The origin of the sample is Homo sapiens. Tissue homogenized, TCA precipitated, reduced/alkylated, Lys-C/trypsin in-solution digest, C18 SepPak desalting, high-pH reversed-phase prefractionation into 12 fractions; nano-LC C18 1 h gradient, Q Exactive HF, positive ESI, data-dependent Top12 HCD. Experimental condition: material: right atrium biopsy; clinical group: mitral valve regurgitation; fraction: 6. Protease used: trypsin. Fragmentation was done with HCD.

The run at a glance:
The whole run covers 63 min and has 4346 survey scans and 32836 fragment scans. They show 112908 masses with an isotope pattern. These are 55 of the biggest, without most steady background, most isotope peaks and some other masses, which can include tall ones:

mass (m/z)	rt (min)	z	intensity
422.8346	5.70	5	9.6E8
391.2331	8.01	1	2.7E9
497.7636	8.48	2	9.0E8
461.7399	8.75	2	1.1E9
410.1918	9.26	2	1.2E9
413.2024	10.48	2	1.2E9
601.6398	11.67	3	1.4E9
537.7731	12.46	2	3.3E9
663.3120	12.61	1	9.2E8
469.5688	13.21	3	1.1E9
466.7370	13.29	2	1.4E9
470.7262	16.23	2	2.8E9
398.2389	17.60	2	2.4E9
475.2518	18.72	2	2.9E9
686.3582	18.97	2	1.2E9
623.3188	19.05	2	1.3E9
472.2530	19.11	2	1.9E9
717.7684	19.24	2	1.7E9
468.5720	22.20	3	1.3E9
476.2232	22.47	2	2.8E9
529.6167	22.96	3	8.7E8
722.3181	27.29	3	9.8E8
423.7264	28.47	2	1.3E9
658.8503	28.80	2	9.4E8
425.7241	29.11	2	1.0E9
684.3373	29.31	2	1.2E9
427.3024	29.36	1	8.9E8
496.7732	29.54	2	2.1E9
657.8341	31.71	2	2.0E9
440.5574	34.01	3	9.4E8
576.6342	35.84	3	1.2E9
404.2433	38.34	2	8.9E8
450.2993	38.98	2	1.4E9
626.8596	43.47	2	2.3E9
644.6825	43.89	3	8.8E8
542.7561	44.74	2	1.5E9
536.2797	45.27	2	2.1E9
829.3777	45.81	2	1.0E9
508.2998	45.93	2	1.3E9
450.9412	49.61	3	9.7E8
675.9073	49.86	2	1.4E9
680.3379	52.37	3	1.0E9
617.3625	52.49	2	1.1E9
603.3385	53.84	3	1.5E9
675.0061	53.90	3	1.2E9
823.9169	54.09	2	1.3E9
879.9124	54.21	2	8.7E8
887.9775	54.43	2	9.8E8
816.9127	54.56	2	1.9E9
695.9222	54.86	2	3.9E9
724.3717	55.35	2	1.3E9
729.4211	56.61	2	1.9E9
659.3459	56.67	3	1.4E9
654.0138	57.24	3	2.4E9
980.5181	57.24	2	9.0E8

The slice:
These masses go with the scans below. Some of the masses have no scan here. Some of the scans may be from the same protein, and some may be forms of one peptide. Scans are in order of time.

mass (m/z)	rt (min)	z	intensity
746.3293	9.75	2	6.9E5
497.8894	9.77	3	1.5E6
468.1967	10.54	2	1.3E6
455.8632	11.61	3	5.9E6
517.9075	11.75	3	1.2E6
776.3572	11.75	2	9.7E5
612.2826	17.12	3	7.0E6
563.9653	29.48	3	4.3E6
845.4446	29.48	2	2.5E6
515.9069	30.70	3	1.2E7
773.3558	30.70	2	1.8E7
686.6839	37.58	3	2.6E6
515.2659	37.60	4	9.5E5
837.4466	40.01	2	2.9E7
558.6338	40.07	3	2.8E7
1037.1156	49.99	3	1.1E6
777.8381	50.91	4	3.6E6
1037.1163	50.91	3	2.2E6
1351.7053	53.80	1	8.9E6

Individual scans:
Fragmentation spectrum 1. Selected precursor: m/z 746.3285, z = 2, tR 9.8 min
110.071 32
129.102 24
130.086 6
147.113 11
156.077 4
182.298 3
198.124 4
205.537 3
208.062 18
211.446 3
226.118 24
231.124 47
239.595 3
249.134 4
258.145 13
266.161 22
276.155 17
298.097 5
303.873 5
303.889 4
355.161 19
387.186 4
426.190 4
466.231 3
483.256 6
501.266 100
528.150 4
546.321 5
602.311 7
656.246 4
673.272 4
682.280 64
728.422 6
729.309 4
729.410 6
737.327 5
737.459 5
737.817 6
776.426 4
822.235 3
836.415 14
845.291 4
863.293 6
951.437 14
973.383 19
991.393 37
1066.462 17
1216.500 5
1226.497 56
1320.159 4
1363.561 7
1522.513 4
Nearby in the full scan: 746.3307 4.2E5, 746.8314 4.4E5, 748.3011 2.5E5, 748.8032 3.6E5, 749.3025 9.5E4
Potential peptides:
#1 KHC(cam)DDSFTPQEK - 0.99
Annotated peaks:
* 147.113 = y(1)
* 276.155 = y(2)
* 501.266 = y(4)
* 602.311 = y(5)
* 836.415 = y(7)
* 951.437 = y(8)
* 1066.462 = y(9)
* 1226.497 = y(10)
* 1363.561 = y(11)
* 682.280 = y(11)++
* 266.161 = b(2)
* 426.190 = b(3)
* 656.246 = b(5)
* 991.393 = b(8)
* 1216.500 = b(10)
* 673.272 = b(11)++
* 129.102 = y(1)-H2O
* 130.086 = y(1)-NH3
* 258.145 = y(2)-H2O
* 387.186 = y(3)-NH3
* 483.256 = y(4)-H2O
* 249.134 = b(2)-NH3
* 973.383 = b(8)-H2O
* 737.327 = precursor-H2O++
* 737.817 = precursor-NH3++
* 198.124 = PQ-CO internal
* 226.118 = PQ internal
* 298.097 = HC(cam) internal
* 355.161 = PQE internal
* 528.150 = HC(cam)DD internal
* 110.071 = imm(H)

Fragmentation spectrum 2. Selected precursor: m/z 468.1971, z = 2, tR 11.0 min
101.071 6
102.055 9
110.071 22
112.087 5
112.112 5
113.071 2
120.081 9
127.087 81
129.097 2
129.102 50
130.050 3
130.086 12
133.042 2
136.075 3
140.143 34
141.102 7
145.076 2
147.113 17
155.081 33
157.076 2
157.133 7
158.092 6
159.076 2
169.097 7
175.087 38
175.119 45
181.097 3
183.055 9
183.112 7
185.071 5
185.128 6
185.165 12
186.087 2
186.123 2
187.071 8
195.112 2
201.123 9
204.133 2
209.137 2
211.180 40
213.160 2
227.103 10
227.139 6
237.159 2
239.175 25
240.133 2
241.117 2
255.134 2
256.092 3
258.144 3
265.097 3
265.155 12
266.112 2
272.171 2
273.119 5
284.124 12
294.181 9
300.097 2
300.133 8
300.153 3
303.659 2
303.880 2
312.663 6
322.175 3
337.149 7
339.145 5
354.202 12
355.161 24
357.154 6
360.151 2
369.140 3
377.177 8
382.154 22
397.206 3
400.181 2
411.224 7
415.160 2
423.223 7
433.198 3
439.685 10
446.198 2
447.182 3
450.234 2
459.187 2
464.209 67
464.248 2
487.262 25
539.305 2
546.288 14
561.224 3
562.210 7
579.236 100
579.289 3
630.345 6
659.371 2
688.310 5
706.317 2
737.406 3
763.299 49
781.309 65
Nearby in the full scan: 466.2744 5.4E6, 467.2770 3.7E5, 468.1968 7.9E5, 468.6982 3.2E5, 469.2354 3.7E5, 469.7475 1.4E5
Potential peptides:
#1 GPW(ox)DSSDR - 0.90
Annotated peaks:
* 175.119 = y(1)
* 377.177 = y(3)
* 464.209 = y(4)
* 579.236 = y(5)
* 781.309 = y(6)
* 439.685 = y(7)++
* 155.081 = b(2)
* 357.154 = b(3)
* 158.092 = y(1)-NH3
* 273.119 = y(2)-NH3
* 360.151 = y(3)-NH3
* 446.198 = y(4)-H2O
* 447.182 = y(4)-NH3
* 561.224 = y(5)-H2O
* 562.210 = y(5)-NH3
* 763.299 = y(6)-H2O
* 382.154 = y(6)-H2O++
* 339.145 = b(3)-H2O
* 127.087 = a(2)
* 459.187 = precursor-H2O++
* 300.133 = PW(ox) internal
* 415.160 = PW(ox)D internal
* 112.087 = imm(R-NH3)

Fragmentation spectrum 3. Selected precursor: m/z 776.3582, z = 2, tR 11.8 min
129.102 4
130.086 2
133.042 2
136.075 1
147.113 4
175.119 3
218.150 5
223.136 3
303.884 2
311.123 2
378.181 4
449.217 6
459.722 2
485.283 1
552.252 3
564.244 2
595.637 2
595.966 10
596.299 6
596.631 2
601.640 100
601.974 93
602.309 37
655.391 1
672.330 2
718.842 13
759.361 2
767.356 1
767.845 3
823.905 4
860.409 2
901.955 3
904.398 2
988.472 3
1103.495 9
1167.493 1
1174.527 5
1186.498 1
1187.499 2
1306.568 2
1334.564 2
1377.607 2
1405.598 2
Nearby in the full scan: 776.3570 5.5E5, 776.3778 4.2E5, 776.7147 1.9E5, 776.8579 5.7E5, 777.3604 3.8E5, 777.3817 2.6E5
Potential peptides:
#1 DLRGTESTQDAC(cam)AK - 0.99
Annotated peaks:
* 147.113 = y(1)
* 218.150 = y(2)
* 378.181 = y(3)
* 449.217 = y(4)
* 564.244 = y(5)
* 1167.493 = y(11)
* 718.842 = y(13)++
* 672.330 = b(6)
* 759.361 = b(7)
* 860.409 = b(8)
* 988.472 = b(9)
* 1103.495 = b(10)
* 552.252 = b(10)++
* 1174.527 = b(11)
* 1334.564 = b(12)
* 1405.598 = b(13)
* 129.102 = y(1)-H2O
* 130.086 = y(1)-NH3
* 1306.568 = y(12)-NH3
* 1377.607 = a(13)
* 767.356 = precursor-H2O++
* 767.845 = precursor-NH3++
* 133.042 = imm(C(cam))

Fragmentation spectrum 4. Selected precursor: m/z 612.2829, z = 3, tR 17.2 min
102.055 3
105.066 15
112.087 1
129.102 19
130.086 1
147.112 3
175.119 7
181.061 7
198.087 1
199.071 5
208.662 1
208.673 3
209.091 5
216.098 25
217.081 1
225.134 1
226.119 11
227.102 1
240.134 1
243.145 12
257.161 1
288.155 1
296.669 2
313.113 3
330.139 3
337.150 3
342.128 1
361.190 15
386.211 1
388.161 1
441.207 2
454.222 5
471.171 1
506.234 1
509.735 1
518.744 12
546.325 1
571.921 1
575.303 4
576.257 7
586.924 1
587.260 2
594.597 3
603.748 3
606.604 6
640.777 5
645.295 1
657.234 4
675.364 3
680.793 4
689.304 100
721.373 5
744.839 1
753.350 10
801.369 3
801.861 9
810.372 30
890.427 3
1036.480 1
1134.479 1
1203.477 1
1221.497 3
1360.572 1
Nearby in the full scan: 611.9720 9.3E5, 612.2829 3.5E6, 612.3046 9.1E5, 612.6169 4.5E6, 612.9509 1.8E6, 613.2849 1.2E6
Potential peptides: no reliable match

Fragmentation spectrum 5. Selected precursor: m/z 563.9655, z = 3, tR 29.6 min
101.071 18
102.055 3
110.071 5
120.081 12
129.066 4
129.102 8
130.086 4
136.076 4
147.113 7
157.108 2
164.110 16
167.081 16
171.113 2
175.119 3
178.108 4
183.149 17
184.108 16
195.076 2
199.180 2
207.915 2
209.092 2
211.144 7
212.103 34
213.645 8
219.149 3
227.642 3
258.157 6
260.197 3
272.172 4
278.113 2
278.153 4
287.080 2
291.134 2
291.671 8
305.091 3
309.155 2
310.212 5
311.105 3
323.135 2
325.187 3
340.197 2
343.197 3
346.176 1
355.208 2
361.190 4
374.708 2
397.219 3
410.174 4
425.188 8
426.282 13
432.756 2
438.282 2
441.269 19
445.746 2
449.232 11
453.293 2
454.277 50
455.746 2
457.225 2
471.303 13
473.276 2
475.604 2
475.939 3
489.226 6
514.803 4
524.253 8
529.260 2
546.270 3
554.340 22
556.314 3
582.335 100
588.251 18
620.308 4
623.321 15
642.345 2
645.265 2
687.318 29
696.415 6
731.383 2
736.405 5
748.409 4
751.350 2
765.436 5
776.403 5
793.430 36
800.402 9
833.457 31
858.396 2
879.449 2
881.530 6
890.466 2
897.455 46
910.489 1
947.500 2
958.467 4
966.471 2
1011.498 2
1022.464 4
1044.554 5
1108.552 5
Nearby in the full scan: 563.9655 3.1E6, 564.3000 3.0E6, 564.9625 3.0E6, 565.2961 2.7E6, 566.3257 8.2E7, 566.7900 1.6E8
Potential peptides:
#1 RTPVQPNPIVYM(ox)MK - 0.95
#2 RTPVQPNPIVYMM(ox)K - 0.05
Annotated peaks, assuming the first:
* 147.113 = y(1)
* 278.153 = y(2)
* 425.188 = y(3)
* 588.251 = y(4)
* 687.318 = y(5)
* 800.402 = y(6)
* 897.455 = y(7)
* 449.232 = y(7)++
* 1011.498 = y(8)
* 1108.552 = y(9)
* 258.157 = b(2)
* 355.208 = b(3)
* 178.108 = b(3)++
* 454.277 = b(4)
* 227.642 = b(4)++
* 582.335 = b(5)
* 291.671 = b(5)++
* 340.197 = b(6)++
* 793.430 = b(7)
* 397.219 = b(7)++
* 445.746 = b(8)++
* 129.102 = y(1)-H2O
* 130.086 = y(1)-NH3
* 361.190 = y(3)-CH4SO
* 524.253 = y(4)-CH4SO
* 623.321 = y(5)-CH4SO
* 736.405 = y(6)-CH4SO
* 833.457 = y(7)-CH4SO
* 947.500 = y(8)-CH4SO
* 1044.554 = y(9)-CH4SO
* 546.270 = y(9)-NH3++
* 776.403 = b(7)-NH3
* 426.282 = a(4)
* 554.340 = a(5)
* 765.436 = a(7)
* 183.149 = PI-CO internal
* 184.108 = PN-CO internal
* 211.144 = PI internal
* 212.103 = PN internal
* 309.155 = PNP internal
* 310.212 = PIV internal
* 311.105 = YM(ox) internal
* 325.187 = PVQ internal
* 410.174 = VYM(ox) internal
* 473.276 = PIVY internal
* 620.308 = PIVYM(ox) internal
* 751.350 = PIVYM(ox)M internal
* 101.071 = imm(Q)
* 136.076 = imm(Y)

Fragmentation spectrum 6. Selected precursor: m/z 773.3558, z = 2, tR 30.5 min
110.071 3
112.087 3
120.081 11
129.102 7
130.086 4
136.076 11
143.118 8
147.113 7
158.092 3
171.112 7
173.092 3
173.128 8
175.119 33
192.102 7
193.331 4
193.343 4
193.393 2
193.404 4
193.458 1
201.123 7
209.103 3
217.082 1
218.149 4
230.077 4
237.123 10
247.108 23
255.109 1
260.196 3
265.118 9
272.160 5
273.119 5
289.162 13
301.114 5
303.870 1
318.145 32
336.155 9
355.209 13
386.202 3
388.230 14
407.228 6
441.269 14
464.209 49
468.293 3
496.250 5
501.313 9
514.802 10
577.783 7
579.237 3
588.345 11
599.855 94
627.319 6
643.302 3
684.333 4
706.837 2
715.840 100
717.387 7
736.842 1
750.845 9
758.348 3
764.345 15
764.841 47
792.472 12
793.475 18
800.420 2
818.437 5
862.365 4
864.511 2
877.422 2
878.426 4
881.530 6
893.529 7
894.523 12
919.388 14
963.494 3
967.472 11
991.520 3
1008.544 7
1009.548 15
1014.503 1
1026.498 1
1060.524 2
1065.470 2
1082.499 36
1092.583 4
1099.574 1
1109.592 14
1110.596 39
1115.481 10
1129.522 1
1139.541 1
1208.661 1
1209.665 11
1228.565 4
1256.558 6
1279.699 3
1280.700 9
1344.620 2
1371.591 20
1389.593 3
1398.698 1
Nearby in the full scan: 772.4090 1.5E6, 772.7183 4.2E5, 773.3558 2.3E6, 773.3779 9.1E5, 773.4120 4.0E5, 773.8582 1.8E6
Against scan 2, the neutral mass is about 610.32 Da heavier. The peaks in common include that scan's y(1), y(4) and y(5). Moved by the same mass: that scan's b(3) to 967.472 (b(10) here).
Potential peptides:
#1 DGGALGRGPWDSSDR - 0.99
Annotated peaks:
* 175.119 = y(1)
* 464.209 = y(4)
* 579.237 = y(5)
* 862.365 = y(7)
* 919.388 = y(8)
* 715.840 = y(14)++
* 230.077 = b(3)
* 301.114 = b(4)
* 627.319 = b(7)
* 967.472 = b(10)
* 1082.499 = b(11)
* 1256.558 = b(13)
* 1371.591 = b(14)
* 158.092 = y(1)-NH3
* 273.119 = y(2)-NH3
* 1115.481 = y(10)-NH3
* 1228.565 = y(11)-NH3
* 706.837 = y(14)-H2O++
* 1065.470 = b(11)-NH3
* 764.345 = precursor-H2O++
* 764.841 = precursor-NH3++
* 112.087 = imm(R-NH3)

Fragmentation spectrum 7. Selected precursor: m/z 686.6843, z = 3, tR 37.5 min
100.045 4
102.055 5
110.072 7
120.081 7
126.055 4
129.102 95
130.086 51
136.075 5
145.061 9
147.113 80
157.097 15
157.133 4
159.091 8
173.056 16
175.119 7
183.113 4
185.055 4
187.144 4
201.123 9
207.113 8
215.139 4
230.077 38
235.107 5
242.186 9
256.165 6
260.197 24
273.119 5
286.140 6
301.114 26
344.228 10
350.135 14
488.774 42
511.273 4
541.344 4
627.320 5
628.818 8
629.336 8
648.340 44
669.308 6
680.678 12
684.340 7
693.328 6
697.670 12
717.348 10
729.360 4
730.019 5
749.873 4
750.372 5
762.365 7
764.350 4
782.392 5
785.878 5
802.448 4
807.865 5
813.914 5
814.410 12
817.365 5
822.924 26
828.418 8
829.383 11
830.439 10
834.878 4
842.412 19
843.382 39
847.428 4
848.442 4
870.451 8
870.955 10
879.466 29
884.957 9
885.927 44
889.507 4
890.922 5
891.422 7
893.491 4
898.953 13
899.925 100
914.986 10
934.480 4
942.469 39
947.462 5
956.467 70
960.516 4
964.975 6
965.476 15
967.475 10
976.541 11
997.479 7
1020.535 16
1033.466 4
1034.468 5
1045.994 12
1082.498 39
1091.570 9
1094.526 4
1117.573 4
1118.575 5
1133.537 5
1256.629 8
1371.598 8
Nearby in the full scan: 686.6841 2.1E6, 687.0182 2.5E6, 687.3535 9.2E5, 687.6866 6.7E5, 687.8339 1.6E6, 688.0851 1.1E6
Against scan 6, this peptide measures about 512.33 Da heavier. The peaks in common include that scan's b(3), b(4), b(7), b(10), b(11) and b(14). Shifted by that mass: that scan's y(4) to 976.541 (y(9) here), y(5) to 1091.570 (y(10) here).
Potential peptides:
#1 DGGALGRGPWDSSDRSALLK - 0.99
Annotated peaks:
* 147.113 = y(1)
* 260.197 = y(2)
* 187.144 = y(3)++
* 344.228 = y(6)++
* 889.507 = y(8)
* 976.541 = y(9)
* 488.774 = y(9)++
* 1091.570 = y(10)
* 822.924 = y(15)++
* 879.466 = y(16)++
* 914.986 = y(17)++
* 629.336 = y(18)+++
* 648.340 = y(19)+++
* 173.056 = b(2)
* 230.077 = b(3)
* 301.114 = b(4)
* 627.320 = b(7)
* 684.340 = b(8)
* 967.475 = b(10)
* 1082.498 = b(11)
* 1371.598 = b(14)
* 764.350 = b(15)++
* 807.865 = b(16)++
* 843.382 = b(17)++
* 899.925 = b(18)++
* 956.467 = b(19)++
* 129.102 = y(1)-H2O
* 130.086 = y(1)-NH3
* 242.186 = y(2)-H2O
* 813.914 = y(15)-H2O++
* 814.410 = y(15)-NH3++
* 870.955 = y(16)-NH3++
* 834.878 = b(17)-NH3++
* 890.922 = b(18)-H2O++
* 947.462 = b(19)-H2O++
* 145.061 = a(2)
* 273.119 = a(4)
* 680.678 = precursor-H2O+++
* 159.091 = imm(W)
* 891.422 = b(18)-H2O++ isotope

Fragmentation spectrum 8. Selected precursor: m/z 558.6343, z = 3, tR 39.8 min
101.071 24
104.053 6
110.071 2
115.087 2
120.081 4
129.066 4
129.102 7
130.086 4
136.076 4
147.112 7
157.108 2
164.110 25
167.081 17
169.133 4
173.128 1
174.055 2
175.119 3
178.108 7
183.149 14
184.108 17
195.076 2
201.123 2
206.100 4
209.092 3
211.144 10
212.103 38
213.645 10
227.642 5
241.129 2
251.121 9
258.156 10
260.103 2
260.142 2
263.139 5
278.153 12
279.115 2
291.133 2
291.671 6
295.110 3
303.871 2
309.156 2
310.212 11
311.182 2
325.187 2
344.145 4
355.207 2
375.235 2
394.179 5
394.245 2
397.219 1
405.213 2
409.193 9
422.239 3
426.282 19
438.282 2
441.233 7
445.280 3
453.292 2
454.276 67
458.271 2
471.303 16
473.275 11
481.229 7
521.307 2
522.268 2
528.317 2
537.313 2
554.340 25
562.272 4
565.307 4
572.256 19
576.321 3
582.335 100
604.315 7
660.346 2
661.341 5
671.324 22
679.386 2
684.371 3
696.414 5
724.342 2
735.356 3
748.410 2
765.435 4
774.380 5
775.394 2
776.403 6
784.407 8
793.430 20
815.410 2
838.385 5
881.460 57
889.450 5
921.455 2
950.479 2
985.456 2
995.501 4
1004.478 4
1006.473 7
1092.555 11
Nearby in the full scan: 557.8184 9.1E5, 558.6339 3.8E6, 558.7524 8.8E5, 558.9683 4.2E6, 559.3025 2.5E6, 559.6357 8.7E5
Relative to scan 5, this peptide measures about 15.99 Da lighter. Recurring here: scan 5's b(4), b(4)++, b(5), b(5)++, b(7), b(7)++, y(1) and y(2). Shifted by that mass: scan 5's y(3) to 409.193, y(4) to 572.256, y(5) to 671.324, y(6) to 784.407, y(7) to 881.460.
Potential peptides:
#1 RTPVQPNPIVYMMK - 0.99
Annotated peaks:
* 147.112 = y(1)
* 278.153 = y(2)
* 409.193 = y(3)
* 572.256 = y(4)
* 671.324 = y(5)
* 784.407 = y(6)
* 881.460 = y(7)
* 441.233 = y(7)++
* 995.501 = y(8)
* 1092.555 = y(9)
* 660.346 = y(11)++
* 258.156 = b(2)
* 355.207 = b(3)
* 178.108 = b(3)++
* 454.276 = b(4)
* 227.642 = b(4)++
* 582.335 = b(5)
* 291.671 = b(5)++
* 679.386 = b(6)
* 793.430 = b(7)
* 397.219 = b(7)++
* 129.102 = y(1)-H2O
* 130.086 = y(1)-NH3
* 260.142 = y(2)-H2O
* 241.129 = b(2)-NH3
* 565.307 = b(5)-NH3
* 776.403 = b(7)-NH3
* 426.282 = a(4)
* 554.340 = a(5)
* 765.435 = a(7)
* 183.149 = PI-CO internal
* 184.108 = PN-CO internal
* 211.144 = PI internal
* 212.103 = PN internal
* 263.139 = VY internal
* 295.110 = YM internal
* 309.156 = PNP internal
* 310.212 = PIV internal
* 325.187 = PVQ internal
* 394.179 = VYM internal
* 422.239 = PVQP internal
* 473.275 = PIVY internal
* 521.307 = PNPIV internal
* 604.315 = PIVYM internal
* 684.371 = PNPIVY internal
* 735.356 = PIVYMM internal
* 101.071 = imm(Q)
* 104.053 = imm(M)
* 136.076 = imm(Y)

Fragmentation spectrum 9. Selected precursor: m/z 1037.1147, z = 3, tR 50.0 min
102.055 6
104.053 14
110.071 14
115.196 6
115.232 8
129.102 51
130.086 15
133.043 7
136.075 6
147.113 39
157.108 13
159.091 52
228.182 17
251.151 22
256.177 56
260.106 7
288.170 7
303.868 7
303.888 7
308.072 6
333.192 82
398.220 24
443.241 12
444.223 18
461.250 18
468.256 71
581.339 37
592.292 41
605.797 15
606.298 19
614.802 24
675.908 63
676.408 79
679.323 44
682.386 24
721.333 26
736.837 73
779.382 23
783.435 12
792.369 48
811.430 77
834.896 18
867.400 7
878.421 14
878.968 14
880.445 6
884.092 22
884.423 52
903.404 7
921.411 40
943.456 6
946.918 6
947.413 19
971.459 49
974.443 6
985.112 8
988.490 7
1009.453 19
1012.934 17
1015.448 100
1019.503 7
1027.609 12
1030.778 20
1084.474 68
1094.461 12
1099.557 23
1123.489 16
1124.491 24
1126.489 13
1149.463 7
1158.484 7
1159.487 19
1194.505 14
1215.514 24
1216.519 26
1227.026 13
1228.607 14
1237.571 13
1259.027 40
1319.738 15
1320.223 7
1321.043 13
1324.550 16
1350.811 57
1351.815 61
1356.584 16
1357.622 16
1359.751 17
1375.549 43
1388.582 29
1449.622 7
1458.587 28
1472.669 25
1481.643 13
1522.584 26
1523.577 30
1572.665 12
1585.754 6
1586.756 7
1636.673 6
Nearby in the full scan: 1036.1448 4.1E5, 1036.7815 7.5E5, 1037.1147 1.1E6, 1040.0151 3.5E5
Potential peptides:
#1 RVPDITEC(cam)KEEDIM(ox)C(cam)MYEAEMQWK picked at isotope +2 - 0.99
Annotated peaks:
* 147.113 = y(1)
* 333.192 = y(2)
* 461.250 = y(3)
* 592.292 = y(4)
* 721.333 = y(5)
* 792.369 = y(6)
* 921.411 = y(7)
* 1084.474 = y(8)
* 1215.514 = y(9)
* 1375.549 = y(10)
* 1522.584 = y(11)
* 256.177 = b(2)
* 468.256 = b(4)
* 581.339 = b(5)
* 682.386 = b(6)
* 811.430 = b(7)
* 971.459 = b(8)
* 1099.557 = b(9)
* 1228.607 = b(10)
* 614.802 = b(10)++
* 679.323 = b(11)++
* 1472.669 = b(12)
* 736.837 = b(12)++
* 1585.754 = b(13)
* 946.918 = b(15)++
* 1158.484 = b(18)++
* 129.102 = y(1)-H2O
* 130.086 = y(1)-NH3
* 443.241 = y(3)-H2O
* 444.223 = y(3)-NH3
* 903.404 = y(7)-H2O
* 1458.587 = y(11)-CH4SO
* 605.797 = b(10)-H2O++
* 228.182 = a(2)
* 783.435 = a(7)
* 1030.778 = precursor-NH3+++
* 260.106 = MQ internal
* 308.072 = M(ox)C(cam) internal
* 102.055 = imm(E)
* 104.053 = imm(M)
* 133.043 = imm(C(cam))
* 136.075 = imm(Y)
* 159.091 = imm(W)
* 606.298 = b(10)-H2O++ isotope
* 947.413 = b(15)++ isotope
* 1216.519 = y(9) isotope
* 1523.577 = y(11) isotope
* 1586.756 = b(13) isotope

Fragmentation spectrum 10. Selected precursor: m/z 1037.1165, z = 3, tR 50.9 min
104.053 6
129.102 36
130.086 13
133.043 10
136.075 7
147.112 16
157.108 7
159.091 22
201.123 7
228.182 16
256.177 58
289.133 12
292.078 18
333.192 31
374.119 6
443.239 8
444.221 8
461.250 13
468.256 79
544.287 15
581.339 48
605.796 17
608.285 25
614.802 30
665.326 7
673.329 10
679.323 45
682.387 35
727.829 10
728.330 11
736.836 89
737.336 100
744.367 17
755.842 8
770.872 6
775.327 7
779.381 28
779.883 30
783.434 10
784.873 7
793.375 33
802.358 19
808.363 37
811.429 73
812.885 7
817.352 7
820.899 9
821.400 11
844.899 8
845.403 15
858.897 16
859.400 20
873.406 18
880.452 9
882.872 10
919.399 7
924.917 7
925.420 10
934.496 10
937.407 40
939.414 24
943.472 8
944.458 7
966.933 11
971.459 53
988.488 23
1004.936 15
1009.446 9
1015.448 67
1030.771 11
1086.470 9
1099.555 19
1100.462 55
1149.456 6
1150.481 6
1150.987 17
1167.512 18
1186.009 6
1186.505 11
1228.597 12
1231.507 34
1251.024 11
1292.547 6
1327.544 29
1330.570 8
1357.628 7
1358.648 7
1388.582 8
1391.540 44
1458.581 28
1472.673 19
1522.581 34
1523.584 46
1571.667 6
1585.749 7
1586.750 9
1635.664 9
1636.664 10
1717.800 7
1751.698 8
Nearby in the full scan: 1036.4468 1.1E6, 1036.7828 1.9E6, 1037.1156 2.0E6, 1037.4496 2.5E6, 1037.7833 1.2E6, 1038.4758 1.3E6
Potential peptides:
#1 RVPDITEC(cam)KEEDIMC(cam)MYEAEM(ox)QWK picked at isotope +2 - 0.99
Annotated peaks:
* 147.112 = y(1)
* 333.192 = y(2)
* 461.250 = y(3)
* 608.285 = y(4)
* 808.363 = y(6)
* 937.407 = y(7)
* 1100.462 = y(8)
* 1231.507 = y(9)
* 1391.540 = y(10)
* 1522.581 = y(11)
* 1635.664 = y(12)
* 256.177 = b(2)
* 468.256 = b(4)
* 581.339 = b(5)
* 682.387 = b(6)
* 811.429 = b(7)
* 971.459 = b(8)
* 1099.555 = b(9)
* 1228.597 = b(10)
* 614.802 = b(10)++
* 1357.628 = b(11)
* 679.323 = b(11)++
* 1472.673 = b(12)
* 736.836 = b(12)++
* 1585.749 = b(13)
* 793.375 = b(13)++
* 858.897 = b(14)++
* 1150.481 = b(18)++
* 1186.009 = b(19)++
* 129.102 = y(1)-H2O
* 130.086 = y(1)-NH3
* 443.239 = y(3)-H2O
* 444.221 = y(3)-NH3
* 544.287 = y(4)-CH4SO
* 673.329 = y(5)-CH4SO
* 744.367 = y(6)-CH4SO
* 873.406 = y(7)-CH4SO
* 919.399 = y(7)-H2O
* 1167.512 = y(9)-CH4SO
* 1327.544 = y(10)-CH4SO
* 1458.581 = y(11)-CH4SO
* 1571.667 = y(12)-CH4SO
* 605.796 = b(10)-H2O++
* 727.829 = b(12)-H2O++
* 728.330 = b(12)-NH3++
* 784.873 = b(13)-NH3++
* 228.182 = a(2)
* 783.434 = a(7)
* 1030.771 = precursor-NH3+++
* 289.133 = C(cam)K internal
* 292.078 = MC(cam) internal
* 374.119 = EED internal
* 104.053 = imm(M)
* 133.043 = imm(C(cam))
* 136.075 = imm(Y)
* 159.091 = imm(W)
* 737.336 = b(12)++ isotope
* 859.400 = b(14)++ isotope
* 1150.987 = b(18)++ isotope
* 1186.505 = b(19)++ isotope
* 1523.584 = y(11) isotope
* 1586.750 = b(13) isotope
* 1636.664 = y(12) isotope

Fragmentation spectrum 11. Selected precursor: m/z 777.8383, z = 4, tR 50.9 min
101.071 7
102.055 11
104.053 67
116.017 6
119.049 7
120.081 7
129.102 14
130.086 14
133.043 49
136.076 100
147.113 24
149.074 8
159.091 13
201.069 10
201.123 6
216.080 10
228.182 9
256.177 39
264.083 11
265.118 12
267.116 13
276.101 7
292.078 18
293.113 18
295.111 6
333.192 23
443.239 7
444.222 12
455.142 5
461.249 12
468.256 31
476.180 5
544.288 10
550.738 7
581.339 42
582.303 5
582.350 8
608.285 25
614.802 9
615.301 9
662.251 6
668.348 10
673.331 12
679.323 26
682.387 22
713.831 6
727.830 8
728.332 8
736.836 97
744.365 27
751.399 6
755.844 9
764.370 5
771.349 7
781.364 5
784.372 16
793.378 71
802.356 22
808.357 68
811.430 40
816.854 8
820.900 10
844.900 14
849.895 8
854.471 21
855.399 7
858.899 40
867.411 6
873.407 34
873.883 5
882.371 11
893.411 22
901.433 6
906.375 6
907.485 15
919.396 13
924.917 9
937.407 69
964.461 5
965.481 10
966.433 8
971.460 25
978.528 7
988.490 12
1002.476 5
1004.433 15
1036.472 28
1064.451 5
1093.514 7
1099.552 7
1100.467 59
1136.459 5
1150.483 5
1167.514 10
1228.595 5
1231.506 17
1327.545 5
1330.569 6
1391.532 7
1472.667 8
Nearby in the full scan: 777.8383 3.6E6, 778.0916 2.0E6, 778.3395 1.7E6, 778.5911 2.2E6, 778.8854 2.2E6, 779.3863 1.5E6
Potential peptides:
#1 RVPDITEC(cam)KEEDIMC(cam)MYEAEM(ox)QWK picked at isotope +1 - 0.99
Annotated peaks:
* 147.113 = y(1)
* 333.192 = y(2)
* 461.249 = y(3)
* 608.285 = y(4)
* 808.357 = y(6)
* 937.407 = y(7)
* 1100.467 = y(8)
* 550.738 = y(8)++
* 1231.506 = y(9)
* 1391.532 = y(10)
* 256.177 = b(2)
* 468.256 = b(4)
* 581.339 = b(5)
* 682.387 = b(6)
* 811.430 = b(7)
* 971.460 = b(8)
* 1099.552 = b(9)
* 1228.595 = b(10)
* 614.802 = b(10)++
* 679.323 = b(11)++
* 1472.667 = b(12)
* 736.836 = b(12)++
* 793.378 = b(13)++
* 858.899 = b(14)++
* 1004.433 = b(16)++
* 1150.483 = b(18)++
* 129.102 = y(1)-H2O
* 130.086 = y(1)-NH3
* 443.239 = y(3)-H2O
* 444.222 = y(3)-NH3
* 544.288 = y(4)-CH4SO
* 673.331 = y(5)-CH4SO
* 744.365 = y(6)-CH4SO
* 873.407 = y(7)-CH4SO
* 919.396 = y(7)-H2O
* 1036.472 = y(8)-CH4SO
* 1167.514 = y(9)-CH4SO
* 1327.545 = y(10)-CH4SO
* 120.081 = b(2)-NH3++
* 727.830 = b(12)-H2O++
* 784.372 = b(13)-H2O++
* 849.895 = b(14)-H2O++
* 228.182 = a(2)
* 264.083 = MC(cam)-CO internal
* 265.118 = YE-CO internal
* 267.116 = MY-CO internal
* 276.101 = M(ox)Q internal
* 292.078 = MC(cam) internal
* 293.113 = YE internal
* 295.111 = MY internal
* 455.142 = C(cam)MY internal
* 476.180 = AEM(ox)Q internal
* 101.071 = imm(Q)
* 102.055 = imm(E)
* 104.053 = imm(M)
* 133.043 = imm(C(cam))
* 136.076 = imm(Y)
* 159.091 = imm(W)
* 615.301 = b(10)++ isotope
* 728.332 = b(12)-H2O++ isotope

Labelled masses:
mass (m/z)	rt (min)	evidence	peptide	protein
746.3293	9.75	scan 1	KHC(cam)DDSFTPQEK	CPOX
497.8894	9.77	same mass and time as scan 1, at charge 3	KHC(cam)DDSFTPQEK	CPOX
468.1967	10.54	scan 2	GPW(ox)DSSDR	NPPA
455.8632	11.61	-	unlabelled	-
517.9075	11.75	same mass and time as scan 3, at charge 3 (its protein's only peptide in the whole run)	DLRGTESTQDAC(cam)AK	ANKS1A (rests on one peptide)
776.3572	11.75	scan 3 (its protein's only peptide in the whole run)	DLRGTESTQDAC(cam)AK	ANKS1A (rests on one peptide)
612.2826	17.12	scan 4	unlabelled	-
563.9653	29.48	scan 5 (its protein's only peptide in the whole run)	RTPVQPNPIVYM(ox)MK (site uncertain)	NDUFB10 (rests on one peptide)
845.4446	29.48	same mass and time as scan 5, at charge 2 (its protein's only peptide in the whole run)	RTPVQPNPIVYM(ox)MK (site uncertain)	NDUFB10 (rests on one peptide)
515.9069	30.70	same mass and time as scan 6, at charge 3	DGGALGRGPWDSSDR	NPPA
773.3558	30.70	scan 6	DGGALGRGPWDSSDR	NPPA
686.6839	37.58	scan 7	DGGALGRGPWDSSDRSALLK	NPPA
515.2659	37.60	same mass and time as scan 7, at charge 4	DGGALGRGPWDSSDRSALLK	NPPA
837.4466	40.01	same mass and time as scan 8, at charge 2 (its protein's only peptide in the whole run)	RTPVQPNPIVYMMK	NDUFB10 (rests on one peptide)
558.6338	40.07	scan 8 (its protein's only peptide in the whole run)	RTPVQPNPIVYMMK	NDUFB10 (rests on one peptide)
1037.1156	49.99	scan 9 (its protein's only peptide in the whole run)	RVPDITEC(cam)KEEDIM(ox)C(cam)MYEAEMQWK picked at isotope +2	NDUFB10 (rests on one peptide)
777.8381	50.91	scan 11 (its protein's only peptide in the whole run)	RVPDITEC(cam)KEEDIMC(cam)MYEAEM(ox)QWK picked at isotope +1	NDUFB10 (rests on one peptide)
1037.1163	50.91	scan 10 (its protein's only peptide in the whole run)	RVPDITEC(cam)KEEDIMC(cam)MYEAEM(ox)QWK picked at isotope +2	NDUFB10 (rests on one peptide)
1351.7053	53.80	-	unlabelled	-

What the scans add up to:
- Scans 2, 6 and 7: 3 peptides of Natriuretic peptides A (NPPA, P01160). These scans cover residues 93-112 of its 151 residues.
- Scans 5, 8, 9, 10 and 11: 2 peptides of NADH dehydrogenase [ubiquinone] 1 beta subcomplex subunit 10 (NDUFB10, O96000). These scans cover residues 16-29 and 64-87 of its 172 residues.